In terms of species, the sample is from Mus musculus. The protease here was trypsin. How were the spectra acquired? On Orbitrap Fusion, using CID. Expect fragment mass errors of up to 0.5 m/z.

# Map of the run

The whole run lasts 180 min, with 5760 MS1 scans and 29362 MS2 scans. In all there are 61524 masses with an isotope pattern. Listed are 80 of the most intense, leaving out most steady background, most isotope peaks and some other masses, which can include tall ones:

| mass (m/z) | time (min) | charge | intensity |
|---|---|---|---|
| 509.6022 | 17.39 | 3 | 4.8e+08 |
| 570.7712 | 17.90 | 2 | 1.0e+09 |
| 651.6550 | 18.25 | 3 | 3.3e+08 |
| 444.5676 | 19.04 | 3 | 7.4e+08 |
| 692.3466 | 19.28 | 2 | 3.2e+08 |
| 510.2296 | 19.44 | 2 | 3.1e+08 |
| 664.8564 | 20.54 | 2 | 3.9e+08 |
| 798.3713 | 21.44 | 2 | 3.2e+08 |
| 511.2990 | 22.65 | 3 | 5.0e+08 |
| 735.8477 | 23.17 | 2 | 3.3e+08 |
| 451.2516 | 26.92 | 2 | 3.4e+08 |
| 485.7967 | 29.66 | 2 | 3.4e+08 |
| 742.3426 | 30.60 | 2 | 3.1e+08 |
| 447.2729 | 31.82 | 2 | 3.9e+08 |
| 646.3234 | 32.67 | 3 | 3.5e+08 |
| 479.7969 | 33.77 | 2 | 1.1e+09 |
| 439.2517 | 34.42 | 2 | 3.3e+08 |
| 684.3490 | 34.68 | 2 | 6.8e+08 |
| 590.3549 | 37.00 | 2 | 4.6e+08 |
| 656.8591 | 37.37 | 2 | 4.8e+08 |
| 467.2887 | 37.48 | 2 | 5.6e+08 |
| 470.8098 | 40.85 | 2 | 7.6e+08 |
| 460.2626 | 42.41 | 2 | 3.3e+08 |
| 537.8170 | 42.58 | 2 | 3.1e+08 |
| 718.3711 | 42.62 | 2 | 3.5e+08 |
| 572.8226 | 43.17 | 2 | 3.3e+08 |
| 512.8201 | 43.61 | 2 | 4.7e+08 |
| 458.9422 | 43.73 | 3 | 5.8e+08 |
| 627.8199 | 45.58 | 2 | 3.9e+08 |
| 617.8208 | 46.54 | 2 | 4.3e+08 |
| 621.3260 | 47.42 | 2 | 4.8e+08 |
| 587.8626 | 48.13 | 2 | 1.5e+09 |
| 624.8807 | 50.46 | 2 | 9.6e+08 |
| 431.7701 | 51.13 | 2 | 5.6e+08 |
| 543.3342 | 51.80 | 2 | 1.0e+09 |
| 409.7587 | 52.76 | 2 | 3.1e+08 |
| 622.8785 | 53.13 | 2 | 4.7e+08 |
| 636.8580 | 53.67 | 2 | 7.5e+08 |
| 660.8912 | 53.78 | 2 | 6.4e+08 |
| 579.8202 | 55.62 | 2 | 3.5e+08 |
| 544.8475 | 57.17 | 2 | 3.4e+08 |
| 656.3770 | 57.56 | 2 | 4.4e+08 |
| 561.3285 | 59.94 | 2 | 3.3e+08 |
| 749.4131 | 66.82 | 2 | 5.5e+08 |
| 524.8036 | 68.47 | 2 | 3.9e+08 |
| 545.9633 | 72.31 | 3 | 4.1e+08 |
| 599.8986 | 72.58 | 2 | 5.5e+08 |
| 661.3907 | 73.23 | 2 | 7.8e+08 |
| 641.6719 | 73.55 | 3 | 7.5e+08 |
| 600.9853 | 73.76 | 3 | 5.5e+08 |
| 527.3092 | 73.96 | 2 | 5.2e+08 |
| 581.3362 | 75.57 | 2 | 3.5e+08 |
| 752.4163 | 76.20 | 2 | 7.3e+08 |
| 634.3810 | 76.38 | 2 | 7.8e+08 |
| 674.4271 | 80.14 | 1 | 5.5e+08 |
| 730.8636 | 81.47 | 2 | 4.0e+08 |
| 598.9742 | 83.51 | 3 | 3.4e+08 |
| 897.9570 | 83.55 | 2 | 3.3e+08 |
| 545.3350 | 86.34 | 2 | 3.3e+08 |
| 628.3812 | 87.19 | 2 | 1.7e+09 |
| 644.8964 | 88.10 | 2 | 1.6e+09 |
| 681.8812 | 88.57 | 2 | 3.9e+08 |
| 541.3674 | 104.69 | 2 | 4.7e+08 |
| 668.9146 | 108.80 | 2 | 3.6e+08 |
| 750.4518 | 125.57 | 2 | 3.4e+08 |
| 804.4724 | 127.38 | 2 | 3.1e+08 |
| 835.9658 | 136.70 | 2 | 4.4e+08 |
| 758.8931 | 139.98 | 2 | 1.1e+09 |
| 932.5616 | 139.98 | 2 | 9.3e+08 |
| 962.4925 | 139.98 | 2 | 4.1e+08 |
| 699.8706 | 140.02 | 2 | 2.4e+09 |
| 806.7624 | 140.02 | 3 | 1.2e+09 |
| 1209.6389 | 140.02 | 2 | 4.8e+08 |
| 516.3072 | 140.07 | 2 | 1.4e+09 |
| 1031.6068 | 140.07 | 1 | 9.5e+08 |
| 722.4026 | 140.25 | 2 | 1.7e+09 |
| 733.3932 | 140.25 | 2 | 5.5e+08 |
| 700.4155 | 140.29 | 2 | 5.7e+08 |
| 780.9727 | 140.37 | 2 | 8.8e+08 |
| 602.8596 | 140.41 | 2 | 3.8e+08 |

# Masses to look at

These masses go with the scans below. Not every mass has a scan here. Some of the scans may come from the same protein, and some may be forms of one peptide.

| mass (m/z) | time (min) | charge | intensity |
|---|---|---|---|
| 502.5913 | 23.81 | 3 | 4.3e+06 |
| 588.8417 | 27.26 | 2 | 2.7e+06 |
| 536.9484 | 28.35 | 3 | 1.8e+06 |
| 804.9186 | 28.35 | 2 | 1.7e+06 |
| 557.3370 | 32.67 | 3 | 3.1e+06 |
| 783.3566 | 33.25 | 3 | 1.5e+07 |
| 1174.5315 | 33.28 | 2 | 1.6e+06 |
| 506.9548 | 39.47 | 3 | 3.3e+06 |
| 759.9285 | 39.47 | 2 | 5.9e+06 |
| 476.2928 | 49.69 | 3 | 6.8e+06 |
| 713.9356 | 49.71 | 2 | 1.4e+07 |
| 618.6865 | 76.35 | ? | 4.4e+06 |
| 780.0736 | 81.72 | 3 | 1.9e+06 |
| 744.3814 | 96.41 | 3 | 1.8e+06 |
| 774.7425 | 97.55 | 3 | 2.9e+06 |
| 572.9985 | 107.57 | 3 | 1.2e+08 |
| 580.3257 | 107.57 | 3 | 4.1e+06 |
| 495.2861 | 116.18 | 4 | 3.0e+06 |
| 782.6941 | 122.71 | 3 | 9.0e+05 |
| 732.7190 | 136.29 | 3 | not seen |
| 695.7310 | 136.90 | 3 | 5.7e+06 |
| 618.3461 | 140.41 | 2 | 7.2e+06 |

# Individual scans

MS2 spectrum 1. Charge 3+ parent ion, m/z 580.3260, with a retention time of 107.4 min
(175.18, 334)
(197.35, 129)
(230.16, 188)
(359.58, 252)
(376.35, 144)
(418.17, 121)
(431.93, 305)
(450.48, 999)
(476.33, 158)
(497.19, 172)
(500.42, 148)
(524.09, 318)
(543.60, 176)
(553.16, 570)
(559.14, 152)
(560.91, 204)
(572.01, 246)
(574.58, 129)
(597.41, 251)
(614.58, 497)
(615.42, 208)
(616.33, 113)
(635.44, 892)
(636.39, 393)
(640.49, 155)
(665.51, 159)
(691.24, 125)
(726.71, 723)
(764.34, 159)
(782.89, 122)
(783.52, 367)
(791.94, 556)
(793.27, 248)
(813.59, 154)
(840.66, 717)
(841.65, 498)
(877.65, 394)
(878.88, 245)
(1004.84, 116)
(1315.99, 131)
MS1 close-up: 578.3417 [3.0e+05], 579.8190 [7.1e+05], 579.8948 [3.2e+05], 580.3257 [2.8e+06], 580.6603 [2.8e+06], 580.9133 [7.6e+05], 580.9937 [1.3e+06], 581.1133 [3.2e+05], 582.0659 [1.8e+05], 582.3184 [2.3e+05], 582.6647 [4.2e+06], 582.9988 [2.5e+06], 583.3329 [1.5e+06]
Peak labels: 175.18 = y1, 376.35 = y9^3, 431.93 = b6^2, 543.60 = b3, 553.16 = b8^2, 574.58 = precursor-H2O^3, 614.58 = b4, 615.42 = b4 isotope, 635.44 = y5, 636.39 = y5 isotope, 691.24 = y12^2, 726.71 = b11^2, 764.34 = y6, 782.89 = b12^2, 877.65 = y7
Call: [TMT6plex]-EIAAPELEPLHLR plus a sodium ion in place of a proton (+21.982 Da), site not determined
Confidence: 0.90
Close rivals: nothing close

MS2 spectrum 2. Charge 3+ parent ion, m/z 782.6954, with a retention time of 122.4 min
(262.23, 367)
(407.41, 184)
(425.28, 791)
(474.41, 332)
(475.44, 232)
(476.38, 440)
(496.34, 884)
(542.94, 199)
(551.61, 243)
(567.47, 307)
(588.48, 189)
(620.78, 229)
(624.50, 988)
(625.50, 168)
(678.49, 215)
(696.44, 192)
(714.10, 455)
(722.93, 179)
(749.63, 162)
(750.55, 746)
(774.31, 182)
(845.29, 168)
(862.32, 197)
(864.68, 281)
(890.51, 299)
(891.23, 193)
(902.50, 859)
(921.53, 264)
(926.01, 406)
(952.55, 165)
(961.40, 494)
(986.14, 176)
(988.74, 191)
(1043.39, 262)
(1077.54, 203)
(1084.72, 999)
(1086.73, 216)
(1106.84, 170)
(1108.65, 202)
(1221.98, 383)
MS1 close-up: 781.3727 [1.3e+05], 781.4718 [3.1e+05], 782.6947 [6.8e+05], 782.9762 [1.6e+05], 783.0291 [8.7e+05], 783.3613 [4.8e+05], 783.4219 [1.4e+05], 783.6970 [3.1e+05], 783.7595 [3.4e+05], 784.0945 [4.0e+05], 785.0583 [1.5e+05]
Peak labels: 262.23 = y2, 425.28 = y3, 474.41 = b2, 496.34 = y4, 542.94 = y10-H2O^2 or b7^2, 567.47 = y5, 588.48 = b3, 624.50 = y6, 625.50 = y6 isotope, 722.93 = b10^2, 862.32 = b12^2, 864.68 = b5, 890.51 = b13^2, 902.50 = y8, 921.53 = b6, 926.01 = b14^2, 952.55 = b15-H2O^2, 961.40 = b15^2, 1043.39 = b16^2, 1077.54 = b17-H2O^2, 1084.72 = b7, 1086.73 = b17^2
Call: [TMT6plex]-MINEFGYC[Carbamidomethyl]SLDYGAAYSR
Confidence: 0.99
Close rivals: nothing close

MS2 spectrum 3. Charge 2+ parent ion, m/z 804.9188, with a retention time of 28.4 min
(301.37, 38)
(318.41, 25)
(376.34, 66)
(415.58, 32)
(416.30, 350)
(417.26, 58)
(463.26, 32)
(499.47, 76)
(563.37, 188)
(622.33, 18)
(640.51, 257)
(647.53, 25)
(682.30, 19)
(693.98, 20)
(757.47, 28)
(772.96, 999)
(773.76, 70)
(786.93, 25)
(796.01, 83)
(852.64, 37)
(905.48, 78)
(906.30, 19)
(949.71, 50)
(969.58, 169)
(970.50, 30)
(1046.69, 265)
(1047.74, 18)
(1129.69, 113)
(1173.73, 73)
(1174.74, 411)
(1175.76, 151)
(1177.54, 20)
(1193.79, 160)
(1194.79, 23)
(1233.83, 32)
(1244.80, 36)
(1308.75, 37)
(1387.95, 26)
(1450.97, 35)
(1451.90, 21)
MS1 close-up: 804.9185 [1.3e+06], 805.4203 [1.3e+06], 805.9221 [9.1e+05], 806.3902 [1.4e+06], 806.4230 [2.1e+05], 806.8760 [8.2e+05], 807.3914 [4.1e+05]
Peak labels: 301.37 = b1, 376.34 = y1, 416.30 = b2, 417.26 = b2 isotope, 563.37 = b3, 640.51 = y3, 757.47 = b5, 796.01 = precursor-H2O^2, 852.64 = y5, 949.71 = y6, 969.58 = b7, 970.50 = b7 isotope, 1046.69 = y7, 1047.74 = y7 isotope, 1193.79 = y8, 1194.79 = y8 isotope, 1233.83 = b9, 1308.75 = y9
Call: [TMT6plex]-ADM[Oxidation]PPPDTYK[TMT6plex]
Confidence: 0.99
Close rivals: nothing close

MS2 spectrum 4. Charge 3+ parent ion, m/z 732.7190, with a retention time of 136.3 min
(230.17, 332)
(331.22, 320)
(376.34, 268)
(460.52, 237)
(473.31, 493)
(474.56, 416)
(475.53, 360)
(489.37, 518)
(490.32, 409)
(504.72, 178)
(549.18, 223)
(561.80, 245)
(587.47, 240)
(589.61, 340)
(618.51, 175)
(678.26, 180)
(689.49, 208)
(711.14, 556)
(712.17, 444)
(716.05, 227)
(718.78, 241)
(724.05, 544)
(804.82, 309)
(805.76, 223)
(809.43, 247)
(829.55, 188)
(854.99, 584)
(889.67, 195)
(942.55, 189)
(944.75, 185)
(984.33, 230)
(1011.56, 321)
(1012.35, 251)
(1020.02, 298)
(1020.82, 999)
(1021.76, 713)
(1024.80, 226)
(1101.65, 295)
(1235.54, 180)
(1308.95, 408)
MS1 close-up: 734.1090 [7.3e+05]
Peak labels: none made
Call: not identified

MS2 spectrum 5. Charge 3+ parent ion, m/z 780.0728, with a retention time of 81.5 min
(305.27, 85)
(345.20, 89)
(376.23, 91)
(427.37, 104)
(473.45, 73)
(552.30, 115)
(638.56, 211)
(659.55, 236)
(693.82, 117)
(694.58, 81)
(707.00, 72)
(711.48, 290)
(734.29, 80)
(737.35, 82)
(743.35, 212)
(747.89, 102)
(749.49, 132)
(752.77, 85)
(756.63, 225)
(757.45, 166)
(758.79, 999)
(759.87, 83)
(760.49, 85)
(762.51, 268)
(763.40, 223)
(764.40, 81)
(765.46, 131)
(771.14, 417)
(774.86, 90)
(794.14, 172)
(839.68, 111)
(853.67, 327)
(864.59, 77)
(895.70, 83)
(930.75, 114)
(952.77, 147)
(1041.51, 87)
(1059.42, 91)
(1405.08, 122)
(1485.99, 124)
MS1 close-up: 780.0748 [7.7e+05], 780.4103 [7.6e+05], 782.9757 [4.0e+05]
Peak labels: 427.37 = y5^2, 659.55 = y3, 693.82 = b11^2, 734.29 = b12-H2O^2, 743.35 = b12^2, 756.63 = y4, 762.51 = b5, 839.68 = y13^2, 853.67 = y5, 952.77 = y6, 1485.99 = b12
Call: [TMT6plex]-TQTTTM[Oxidation]ATGPEVPPPWK[TMT6plex] and a sodium ion in place of a proton (+21.982 Da), position not fixed by the fragments
Confidence: 0.85
Close rivals: nothing close

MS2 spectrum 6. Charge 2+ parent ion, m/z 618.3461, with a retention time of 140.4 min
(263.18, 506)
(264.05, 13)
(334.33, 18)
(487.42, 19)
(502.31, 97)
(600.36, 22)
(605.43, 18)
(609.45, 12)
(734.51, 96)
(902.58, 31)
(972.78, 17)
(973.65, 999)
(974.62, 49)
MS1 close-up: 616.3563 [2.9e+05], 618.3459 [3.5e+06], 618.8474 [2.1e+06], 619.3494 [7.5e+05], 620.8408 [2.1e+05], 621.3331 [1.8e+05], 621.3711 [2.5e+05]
Peak labels: 263.18 = y2, 502.31 = y5, 605.43 = b3, 734.51 = b4, 902.58 = b6, 973.65 = b7, 974.62 = b7 isotope
Call: [TMT6plex]-LYVEPAAPF
Confidence: 0.99
Close rivals: nothing close

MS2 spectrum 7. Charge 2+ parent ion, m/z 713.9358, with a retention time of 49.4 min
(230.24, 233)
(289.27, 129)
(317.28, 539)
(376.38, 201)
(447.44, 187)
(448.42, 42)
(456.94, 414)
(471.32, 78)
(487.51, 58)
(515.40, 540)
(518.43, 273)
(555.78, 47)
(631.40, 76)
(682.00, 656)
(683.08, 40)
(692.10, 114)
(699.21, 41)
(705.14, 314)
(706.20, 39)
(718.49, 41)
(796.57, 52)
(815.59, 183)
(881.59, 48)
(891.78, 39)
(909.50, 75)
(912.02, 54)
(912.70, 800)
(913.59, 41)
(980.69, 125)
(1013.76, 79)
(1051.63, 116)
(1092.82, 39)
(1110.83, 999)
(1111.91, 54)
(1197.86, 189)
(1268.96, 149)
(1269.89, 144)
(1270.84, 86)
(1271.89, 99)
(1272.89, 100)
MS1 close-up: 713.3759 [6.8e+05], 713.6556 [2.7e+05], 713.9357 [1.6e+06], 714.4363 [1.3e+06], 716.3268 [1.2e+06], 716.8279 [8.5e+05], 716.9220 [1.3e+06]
Peak labels: 289.27 = a1, 317.28 = b1, 376.38 = y1, 447.44 = y2, 448.42 = y2 isotope, 456.94 = y7^2, 487.51 = a3, 515.40 = b3, 518.43 = y3, 631.40 = y4, 705.14 = precursor-H2O^2, 718.49 = y5, 796.57 = b6, 815.59 = y6, 881.59 = a7, 909.50 = b7, 912.70 = y7, 913.59 = y7 isotope, 980.69 = b8, 1013.76 = y8, 1051.63 = b9, 1092.82 = y9-H2O, 1110.83 = y9, 1111.91 = y9 isotope
Call: [TMT6plex]-SPTPPSIAAK[TMT6plex]
Confidence: 0.99
Close rivals: nothing close

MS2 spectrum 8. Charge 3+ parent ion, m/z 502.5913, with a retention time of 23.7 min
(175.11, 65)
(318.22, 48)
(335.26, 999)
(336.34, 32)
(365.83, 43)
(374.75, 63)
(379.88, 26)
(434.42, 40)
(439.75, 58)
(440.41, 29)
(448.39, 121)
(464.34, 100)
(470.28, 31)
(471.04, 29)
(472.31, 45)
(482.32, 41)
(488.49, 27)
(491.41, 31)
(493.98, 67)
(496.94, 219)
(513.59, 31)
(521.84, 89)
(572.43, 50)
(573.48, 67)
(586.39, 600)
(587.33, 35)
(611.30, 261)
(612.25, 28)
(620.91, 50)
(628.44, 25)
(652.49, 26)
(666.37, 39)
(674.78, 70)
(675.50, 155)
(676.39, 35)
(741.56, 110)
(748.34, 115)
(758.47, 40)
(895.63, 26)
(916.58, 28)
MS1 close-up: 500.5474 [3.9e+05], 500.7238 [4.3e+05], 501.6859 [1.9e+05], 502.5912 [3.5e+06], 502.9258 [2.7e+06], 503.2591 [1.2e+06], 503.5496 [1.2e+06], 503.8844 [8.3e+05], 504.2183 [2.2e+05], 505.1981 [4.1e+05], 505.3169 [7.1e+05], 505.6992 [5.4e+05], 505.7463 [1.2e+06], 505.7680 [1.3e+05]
Peak labels: 175.11 = y1, 318.22 = y2-NH3, 335.26 = y2, 374.75 = y5^2, 379.88 = b5^2, 448.39 = b6^2, 464.34 = y3, 496.94 = precursor-H2O^3, 521.84 = b7^2, 572.43 = b3-H2O, 586.39 = b8^2, 611.30 = y4, 612.25 = y4 isotope, 666.37 = b9^2, 748.34 = y5, 758.47 = b5, 895.63 = b6
Call: [TMT6plex]-RFGPAHFEC[Carbamidomethyl]R
Confidence: 0.99
Close rivals: nothing close

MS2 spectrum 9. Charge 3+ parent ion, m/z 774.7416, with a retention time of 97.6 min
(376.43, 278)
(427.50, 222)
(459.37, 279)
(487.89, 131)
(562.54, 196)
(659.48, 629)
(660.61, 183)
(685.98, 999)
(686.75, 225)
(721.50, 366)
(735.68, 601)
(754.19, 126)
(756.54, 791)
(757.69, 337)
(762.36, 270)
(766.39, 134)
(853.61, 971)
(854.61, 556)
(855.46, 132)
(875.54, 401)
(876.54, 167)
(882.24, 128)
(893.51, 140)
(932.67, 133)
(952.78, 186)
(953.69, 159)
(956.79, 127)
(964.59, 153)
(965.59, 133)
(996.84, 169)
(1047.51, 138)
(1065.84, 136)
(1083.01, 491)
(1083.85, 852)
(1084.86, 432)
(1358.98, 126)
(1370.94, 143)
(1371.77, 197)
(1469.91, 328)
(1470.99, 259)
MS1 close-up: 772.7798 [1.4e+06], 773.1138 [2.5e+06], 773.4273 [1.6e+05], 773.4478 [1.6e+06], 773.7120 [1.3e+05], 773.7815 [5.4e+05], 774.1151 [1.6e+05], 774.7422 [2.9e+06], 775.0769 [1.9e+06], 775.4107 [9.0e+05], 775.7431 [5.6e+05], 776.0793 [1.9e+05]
Compared with scan 5, this peptide measures about 15.99 Da lighter. Recurring here: that scan's b5, y3, y4, y5, y5^2 and y6. Moved by the same mass, divided by the ion's charge: scan 5's b11^2 to 685.98, b12 to 1469.91, b12^2 to 735.68.
Peak labels: 376.43 = y1, 427.50 = y5^2, 459.37 = b2, 562.54 = y2, 659.48 = y3, 660.61 = y3 isotope, 685.98 = b11^2, 735.68 = b12^2, 756.54 = y4, 757.69 = y4 isotope, 762.36 = b5, 853.61 = y5, 854.61 = y5 isotope, 875.54 = b6-H2O, 882.24 = y14^2, 893.51 = b6, 932.67 = y15^2, 952.78 = y6, 964.59 = b7, 996.84 = y16^2, 1065.84 = b8, 1358.98 = y10, 1370.94 = b11, 1469.91 = b12, 1470.99 = b12 isotope
Call: [TMT6plex]-TQTTTMATGPEVPPPWK[TMT6plex] with a sodium ion in place of a proton (+21.982 Da); the site is not settled
Confidence: 0.90
Close rivals: nothing close

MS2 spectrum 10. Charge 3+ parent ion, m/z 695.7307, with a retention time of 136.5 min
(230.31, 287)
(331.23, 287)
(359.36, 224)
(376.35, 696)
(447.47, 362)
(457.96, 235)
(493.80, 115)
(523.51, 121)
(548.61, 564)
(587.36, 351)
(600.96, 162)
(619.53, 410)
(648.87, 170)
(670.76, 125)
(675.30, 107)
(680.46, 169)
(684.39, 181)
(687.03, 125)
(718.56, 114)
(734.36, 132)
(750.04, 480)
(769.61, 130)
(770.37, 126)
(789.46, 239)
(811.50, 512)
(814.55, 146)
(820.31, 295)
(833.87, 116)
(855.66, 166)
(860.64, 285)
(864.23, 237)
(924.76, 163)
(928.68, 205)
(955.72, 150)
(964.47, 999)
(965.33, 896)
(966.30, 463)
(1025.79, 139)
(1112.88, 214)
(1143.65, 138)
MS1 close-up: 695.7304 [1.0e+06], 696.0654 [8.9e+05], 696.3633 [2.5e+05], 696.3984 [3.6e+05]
Peak labels: none made
Call: unknown

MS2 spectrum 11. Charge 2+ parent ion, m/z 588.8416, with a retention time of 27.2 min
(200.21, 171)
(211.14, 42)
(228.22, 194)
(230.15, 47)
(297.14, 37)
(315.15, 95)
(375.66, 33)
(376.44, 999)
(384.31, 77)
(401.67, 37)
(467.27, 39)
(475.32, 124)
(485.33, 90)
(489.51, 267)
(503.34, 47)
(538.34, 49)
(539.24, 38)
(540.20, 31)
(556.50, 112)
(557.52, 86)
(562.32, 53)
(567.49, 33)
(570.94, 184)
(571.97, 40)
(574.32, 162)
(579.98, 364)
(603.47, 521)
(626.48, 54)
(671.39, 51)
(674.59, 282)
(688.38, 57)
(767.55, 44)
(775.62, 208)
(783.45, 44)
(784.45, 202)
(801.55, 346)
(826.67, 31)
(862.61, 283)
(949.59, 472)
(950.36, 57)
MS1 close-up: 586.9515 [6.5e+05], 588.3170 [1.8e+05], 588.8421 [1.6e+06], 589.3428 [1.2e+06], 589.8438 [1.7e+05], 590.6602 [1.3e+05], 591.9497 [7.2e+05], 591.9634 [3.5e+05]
Peak labels: 200.21 = a2, 211.14 = b2-NH3, 228.22 = b2, 297.14 = b3-H2O, 315.15 = b3, 376.44 = y1, 384.31 = b4-H2O, 475.32 = y7^2 or a5, 485.33 = b5-H2O, 489.51 = y2, 503.34 = b5, 556.50 = b6-H2O, 574.32 = b6, 579.98 = precursor-H2O^2, 603.47 = y3, 671.39 = b7-NH3, 674.59 = y4, 688.38 = b7, 775.62 = y5, 783.45 = b8-H2O, 784.45 = b8-NH3, 801.55 = b8, 862.61 = y6, 949.59 = y7
Call: NLSSTANLK[TMT6plex]
Confidence: 0.99
Close rivals: nothing close

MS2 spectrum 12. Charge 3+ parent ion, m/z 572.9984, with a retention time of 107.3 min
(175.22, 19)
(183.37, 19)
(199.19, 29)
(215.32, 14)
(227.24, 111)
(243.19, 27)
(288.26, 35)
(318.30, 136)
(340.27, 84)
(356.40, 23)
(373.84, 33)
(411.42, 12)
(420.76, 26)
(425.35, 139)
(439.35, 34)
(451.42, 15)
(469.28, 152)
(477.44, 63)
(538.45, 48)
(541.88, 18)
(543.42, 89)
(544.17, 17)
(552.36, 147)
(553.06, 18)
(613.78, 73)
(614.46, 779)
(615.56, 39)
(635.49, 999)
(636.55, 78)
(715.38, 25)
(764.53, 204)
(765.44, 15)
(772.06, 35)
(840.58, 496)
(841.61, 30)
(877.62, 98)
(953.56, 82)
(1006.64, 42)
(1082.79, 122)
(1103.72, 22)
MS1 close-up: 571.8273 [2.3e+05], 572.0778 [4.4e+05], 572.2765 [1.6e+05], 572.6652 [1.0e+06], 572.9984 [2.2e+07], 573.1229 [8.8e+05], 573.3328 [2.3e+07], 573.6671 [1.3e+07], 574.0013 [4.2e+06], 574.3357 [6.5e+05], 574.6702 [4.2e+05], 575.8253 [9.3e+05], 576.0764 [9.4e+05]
Against scan 1, the neutral mass is about 21.98 Da lighter. Shared peaks include that scan's b3, b4, y1, y5, y6 and y7. Shifted by that mass, divided by the ion's charge: scan 1's b6^2 to 420.76, b11^2 to 715.38, b12^2 to 772.06.
Peak labels: 175.22 = y1, 288.26 = y2, 318.30 = y5^2, 356.40 = b5^2, 373.84 = y6-H2O^2, 420.76 = b6^2, 425.35 = y3, 439.35 = y7^2, 477.44 = b7^2, 538.45 = y4, 543.42 = b3, 552.36 = y9^2, 614.46 = b4, 615.56 = b4 isotope, 635.49 = y5, 636.55 = y5 isotope, 715.38 = b11^2, 764.53 = y6, 765.44 = y6 isotope, 772.06 = b12^2, 840.58 = b6, 841.61 = b6 isotope, 877.62 = y7, 953.56 = b7, 1006.64 = y8, 1082.79 = b8, 1103.72 = y9
Call: [TMT6plex]-EIAAPELEPLHLR
Confidence: 0.99
Close rivals: nothing close

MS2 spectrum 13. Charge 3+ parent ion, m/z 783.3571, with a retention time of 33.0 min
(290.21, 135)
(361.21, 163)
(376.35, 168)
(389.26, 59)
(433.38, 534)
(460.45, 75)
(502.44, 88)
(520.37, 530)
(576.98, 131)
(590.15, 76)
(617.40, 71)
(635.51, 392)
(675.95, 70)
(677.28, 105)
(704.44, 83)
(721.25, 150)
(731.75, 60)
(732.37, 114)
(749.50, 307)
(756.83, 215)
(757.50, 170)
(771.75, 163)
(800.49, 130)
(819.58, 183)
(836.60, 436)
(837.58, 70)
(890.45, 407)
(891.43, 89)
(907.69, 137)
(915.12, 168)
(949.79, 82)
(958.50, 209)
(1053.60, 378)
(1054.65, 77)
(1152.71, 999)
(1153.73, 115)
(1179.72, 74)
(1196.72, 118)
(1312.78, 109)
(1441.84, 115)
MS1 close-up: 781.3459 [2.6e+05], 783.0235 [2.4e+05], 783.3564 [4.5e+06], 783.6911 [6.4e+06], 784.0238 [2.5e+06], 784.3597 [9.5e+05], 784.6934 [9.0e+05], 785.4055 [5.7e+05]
Peak labels: 376.35 = y1, 433.38 = y2, 460.45 = b2, 502.44 = y3-H2O, 520.37 = y3, 576.98 = b8^2, 590.15 = y9-H2O^2, 617.40 = y4-H2O, 635.51 = y4, 704.44 = b4, 721.25 = y11-H2O^2 or b10^2, 732.37 = y5-NH3, 749.50 = y5, 756.83 = b11^2, 800.49 = b12^2, 819.58 = y6-NH3, 836.60 = y6, 837.58 = y6 isotope, 890.45 = b6, 891.43 = b6 isotope, 907.69 = y7, 915.12 = b14^2, 949.79 = b15-H2O^2, 958.50 = b15^2, 1053.60 = b7, 1054.65 = b7 isotope, 1152.71 = b8, 1153.73 = b8 isotope, 1179.72 = y9-NH3, 1196.72 = y9, 1312.78 = b9, 1441.84 = b10
Call: [TMT6plex]-TEDEGEYVC[Carbamidomethyl]EASNDSGK[TMT6plex]
Confidence: 0.99
Close rivals: nothing close

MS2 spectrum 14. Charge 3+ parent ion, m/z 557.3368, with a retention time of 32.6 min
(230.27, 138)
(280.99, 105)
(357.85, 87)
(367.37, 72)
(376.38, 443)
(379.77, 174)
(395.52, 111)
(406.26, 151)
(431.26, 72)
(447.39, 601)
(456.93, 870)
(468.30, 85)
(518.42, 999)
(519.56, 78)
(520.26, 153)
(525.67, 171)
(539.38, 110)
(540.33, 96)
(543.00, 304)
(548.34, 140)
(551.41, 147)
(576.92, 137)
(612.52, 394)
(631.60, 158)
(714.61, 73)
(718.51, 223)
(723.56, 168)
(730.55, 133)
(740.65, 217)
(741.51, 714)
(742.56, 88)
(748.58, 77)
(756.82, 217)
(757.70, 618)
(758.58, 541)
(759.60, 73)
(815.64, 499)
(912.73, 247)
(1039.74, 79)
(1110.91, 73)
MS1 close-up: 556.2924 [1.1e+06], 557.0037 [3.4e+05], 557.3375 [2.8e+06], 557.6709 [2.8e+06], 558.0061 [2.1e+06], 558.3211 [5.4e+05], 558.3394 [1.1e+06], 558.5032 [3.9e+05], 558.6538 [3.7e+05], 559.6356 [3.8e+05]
Relative to scan 7, the neutral mass is about 243.13 Da heavier. The peaks in common include scan 7's y2, y3, y4, y5, y6, y7, y7^2 and y9. Moved by the same mass: scan 7's b6 to 1039.74 (b8 here).
Peak labels: 280.99 = b3^2, 376.38 = y1, 379.77 = b5^2, 447.39 = y2, 456.93 = y7^2, 518.42 = y3, 519.56 = y3 isotope, 520.26 = b8^2, 551.41 = precursor-H2O^3, 576.92 = b9^2, 612.52 = b10^2, 631.60 = y4, 718.51 = y5, 730.55 = a5, 741.51 = b5-NH3, 742.56 = b5-NH3 isotope, 815.64 = y6, 912.73 = y7, 1039.74 = b8, 1110.91 = y9
Call: [TMT6plex]-SRSPTPPSIAAK[TMT6plex]
Confidence: 0.99
Close rivals: nothing close

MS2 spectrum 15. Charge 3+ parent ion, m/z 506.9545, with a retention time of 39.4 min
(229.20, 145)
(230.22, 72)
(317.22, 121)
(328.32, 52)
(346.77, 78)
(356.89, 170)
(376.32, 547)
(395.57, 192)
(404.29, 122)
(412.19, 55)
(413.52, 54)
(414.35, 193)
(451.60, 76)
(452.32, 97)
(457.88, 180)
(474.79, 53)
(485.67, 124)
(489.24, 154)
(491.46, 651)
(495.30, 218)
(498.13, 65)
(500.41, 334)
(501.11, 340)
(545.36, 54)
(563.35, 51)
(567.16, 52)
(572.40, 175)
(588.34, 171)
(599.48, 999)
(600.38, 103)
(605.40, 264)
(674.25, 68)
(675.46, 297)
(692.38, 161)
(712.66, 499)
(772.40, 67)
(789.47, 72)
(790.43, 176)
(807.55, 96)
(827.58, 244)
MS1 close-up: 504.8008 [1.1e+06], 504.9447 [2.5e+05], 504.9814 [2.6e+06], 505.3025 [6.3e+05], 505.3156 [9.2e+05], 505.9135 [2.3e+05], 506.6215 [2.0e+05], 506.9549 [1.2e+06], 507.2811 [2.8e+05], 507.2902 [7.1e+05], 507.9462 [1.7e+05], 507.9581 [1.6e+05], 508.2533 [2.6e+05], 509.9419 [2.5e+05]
Peak labels: 346.77 = y4^2, 356.89 = b5^2, 376.32 = y1, 404.29 = y5^2, 414.35 = b6^2, 457.88 = b7^2, 491.46 = y2, 500.41 = b3, 501.11 = precursor-H2O^3, 563.35 = b9-H2O^2, 572.40 = b9^2, 588.34 = y9^2 or y3-NH3, 599.48 = b4, 600.38 = b4 isotope, 605.40 = y3, 675.46 = y4-NH3, 692.38 = y4, 712.66 = b5, 789.47 = y5-H2O, 790.43 = y5-NH3, 807.55 = y5, 827.58 = b6
Call: [TMT6plex]-NGVVLDSNDK[TMT6plex]
Confidence: 0.99
Close rivals: nothing close

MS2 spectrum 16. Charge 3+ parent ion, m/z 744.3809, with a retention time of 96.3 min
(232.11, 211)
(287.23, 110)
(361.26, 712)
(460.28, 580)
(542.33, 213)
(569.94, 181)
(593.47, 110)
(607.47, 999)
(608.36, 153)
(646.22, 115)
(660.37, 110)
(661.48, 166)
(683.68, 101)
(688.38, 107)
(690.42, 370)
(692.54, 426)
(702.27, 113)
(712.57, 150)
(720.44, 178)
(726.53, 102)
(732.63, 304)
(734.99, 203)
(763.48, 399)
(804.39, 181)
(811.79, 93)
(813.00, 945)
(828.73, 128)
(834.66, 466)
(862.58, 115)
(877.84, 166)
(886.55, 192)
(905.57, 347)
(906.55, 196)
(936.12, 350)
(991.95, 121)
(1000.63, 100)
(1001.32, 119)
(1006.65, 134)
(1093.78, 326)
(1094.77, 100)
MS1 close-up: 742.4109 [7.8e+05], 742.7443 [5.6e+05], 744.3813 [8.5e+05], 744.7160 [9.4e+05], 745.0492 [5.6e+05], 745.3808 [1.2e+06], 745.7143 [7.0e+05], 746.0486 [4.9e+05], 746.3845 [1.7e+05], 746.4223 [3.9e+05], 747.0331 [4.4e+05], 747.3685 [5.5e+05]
Peak labels: 232.11 = y2, 361.26 = y3, 460.28 = y4, 569.94 = b9^2, 593.47 = b3, 607.47 = y5, 608.36 = y5 isotope, 690.42 = b12-H2O^2, 692.54 = b4, 720.44 = y6, 734.99 = y14^2, 763.48 = b5, 813.00 = b14^2, 834.66 = y7, 877.84 = b15-H2O^2 or b7, 886.55 = b15^2, 905.57 = y8, 906.55 = y8 isotope, 936.12 = b16^2, 1000.63 = b17^2, 1006.65 = y9, 1093.78 = y10, 1094.77 = y10 isotope
Call: [TMT6plex]-YTVVAGGNM[Oxidation]STANLFVEGR
Confidence: 0.99
Close rivals: nothing close

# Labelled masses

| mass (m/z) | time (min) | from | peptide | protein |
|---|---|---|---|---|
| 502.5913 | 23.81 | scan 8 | [TMT6plex]-RFGPAHFEC[Carbamidomethyl]R | Ttn |
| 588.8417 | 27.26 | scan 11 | NLSSTANLK[TMT6plex] | Ttn |
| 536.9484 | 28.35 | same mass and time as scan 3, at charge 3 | [TMT6plex]-ADM[Oxidation]PPPDTYK[TMT6plex] | Ttn |
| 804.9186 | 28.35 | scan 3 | [TMT6plex]-ADM[Oxidation]PPPDTYK[TMT6plex] | Ttn |
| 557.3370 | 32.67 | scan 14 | [TMT6plex]-SRSPTPPSIAAK[TMT6plex] | Ttn |
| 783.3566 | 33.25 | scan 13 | [TMT6plex]-TEDEGEYVC[Carbamidomethyl]EASNDSGK[TMT6plex] | Ttn |
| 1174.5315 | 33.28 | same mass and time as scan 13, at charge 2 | [TMT6plex]-TEDEGEYVC[Carbamidomethyl]EASNDSGK[TMT6plex] | Ttn |
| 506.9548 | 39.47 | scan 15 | [TMT6plex]-NGVVLDSNDK[TMT6plex] | Ttn |
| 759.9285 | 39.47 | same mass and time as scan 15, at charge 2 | [TMT6plex]-NGVVLDSNDK[TMT6plex] | Ttn |
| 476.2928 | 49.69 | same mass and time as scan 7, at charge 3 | [TMT6plex]-SPTPPSIAAK[TMT6plex] | Ttn |
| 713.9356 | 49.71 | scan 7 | [TMT6plex]-SPTPPSIAAK[TMT6plex] | Ttn |
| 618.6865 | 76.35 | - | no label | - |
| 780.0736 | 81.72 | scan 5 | [TMT6plex]-TQTTTM[Oxidation]ATGPEVPPPWK[TMT6plex] with a sodium ion in place of a proton (+21.982 Da) (unlocalised) | Ttn |
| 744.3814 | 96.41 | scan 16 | [TMT6plex]-YTVVAGGNM[Oxidation]STANLFVEGR | Ttn |
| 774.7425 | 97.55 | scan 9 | [TMT6plex]-TQTTTMATGPEVPPPWK[TMT6plex] with a sodium ion in place of a proton (+21.982 Da) (unlocalised) | Ttn |
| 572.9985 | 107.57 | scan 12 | [TMT6plex]-EIAAPELEPLHLR | Ttn |
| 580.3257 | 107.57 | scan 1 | [TMT6plex]-EIAAPELEPLHLR plus a sodium ion in place of a proton (+21.982 Da), site not determined | Ttn |
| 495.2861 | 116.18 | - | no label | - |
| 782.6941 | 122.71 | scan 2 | [TMT6plex]-MINEFGYC[Carbamidomethyl]SLDYGAAYSR | Ttn |
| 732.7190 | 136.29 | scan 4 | no label | - |
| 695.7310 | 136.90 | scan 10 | no label | - |
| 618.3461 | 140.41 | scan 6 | [TMT6plex]-LYVEPAAPF | Ttn |

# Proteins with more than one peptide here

- Scans 1, 2, 3, 5, 6, 7, 8, 9, 11, 12, 13, 14, 15 and 16: 12 peptides of Titin (Ttn, A2ASS6). These scans cover residues 262-273, 329-345, 885-894, 1381-1389, 1677-1689, 1722-1731, 1759-1776, 2749-2758, 3133-3151, 4313-4329 and 13438-13446 of its 35213 residues.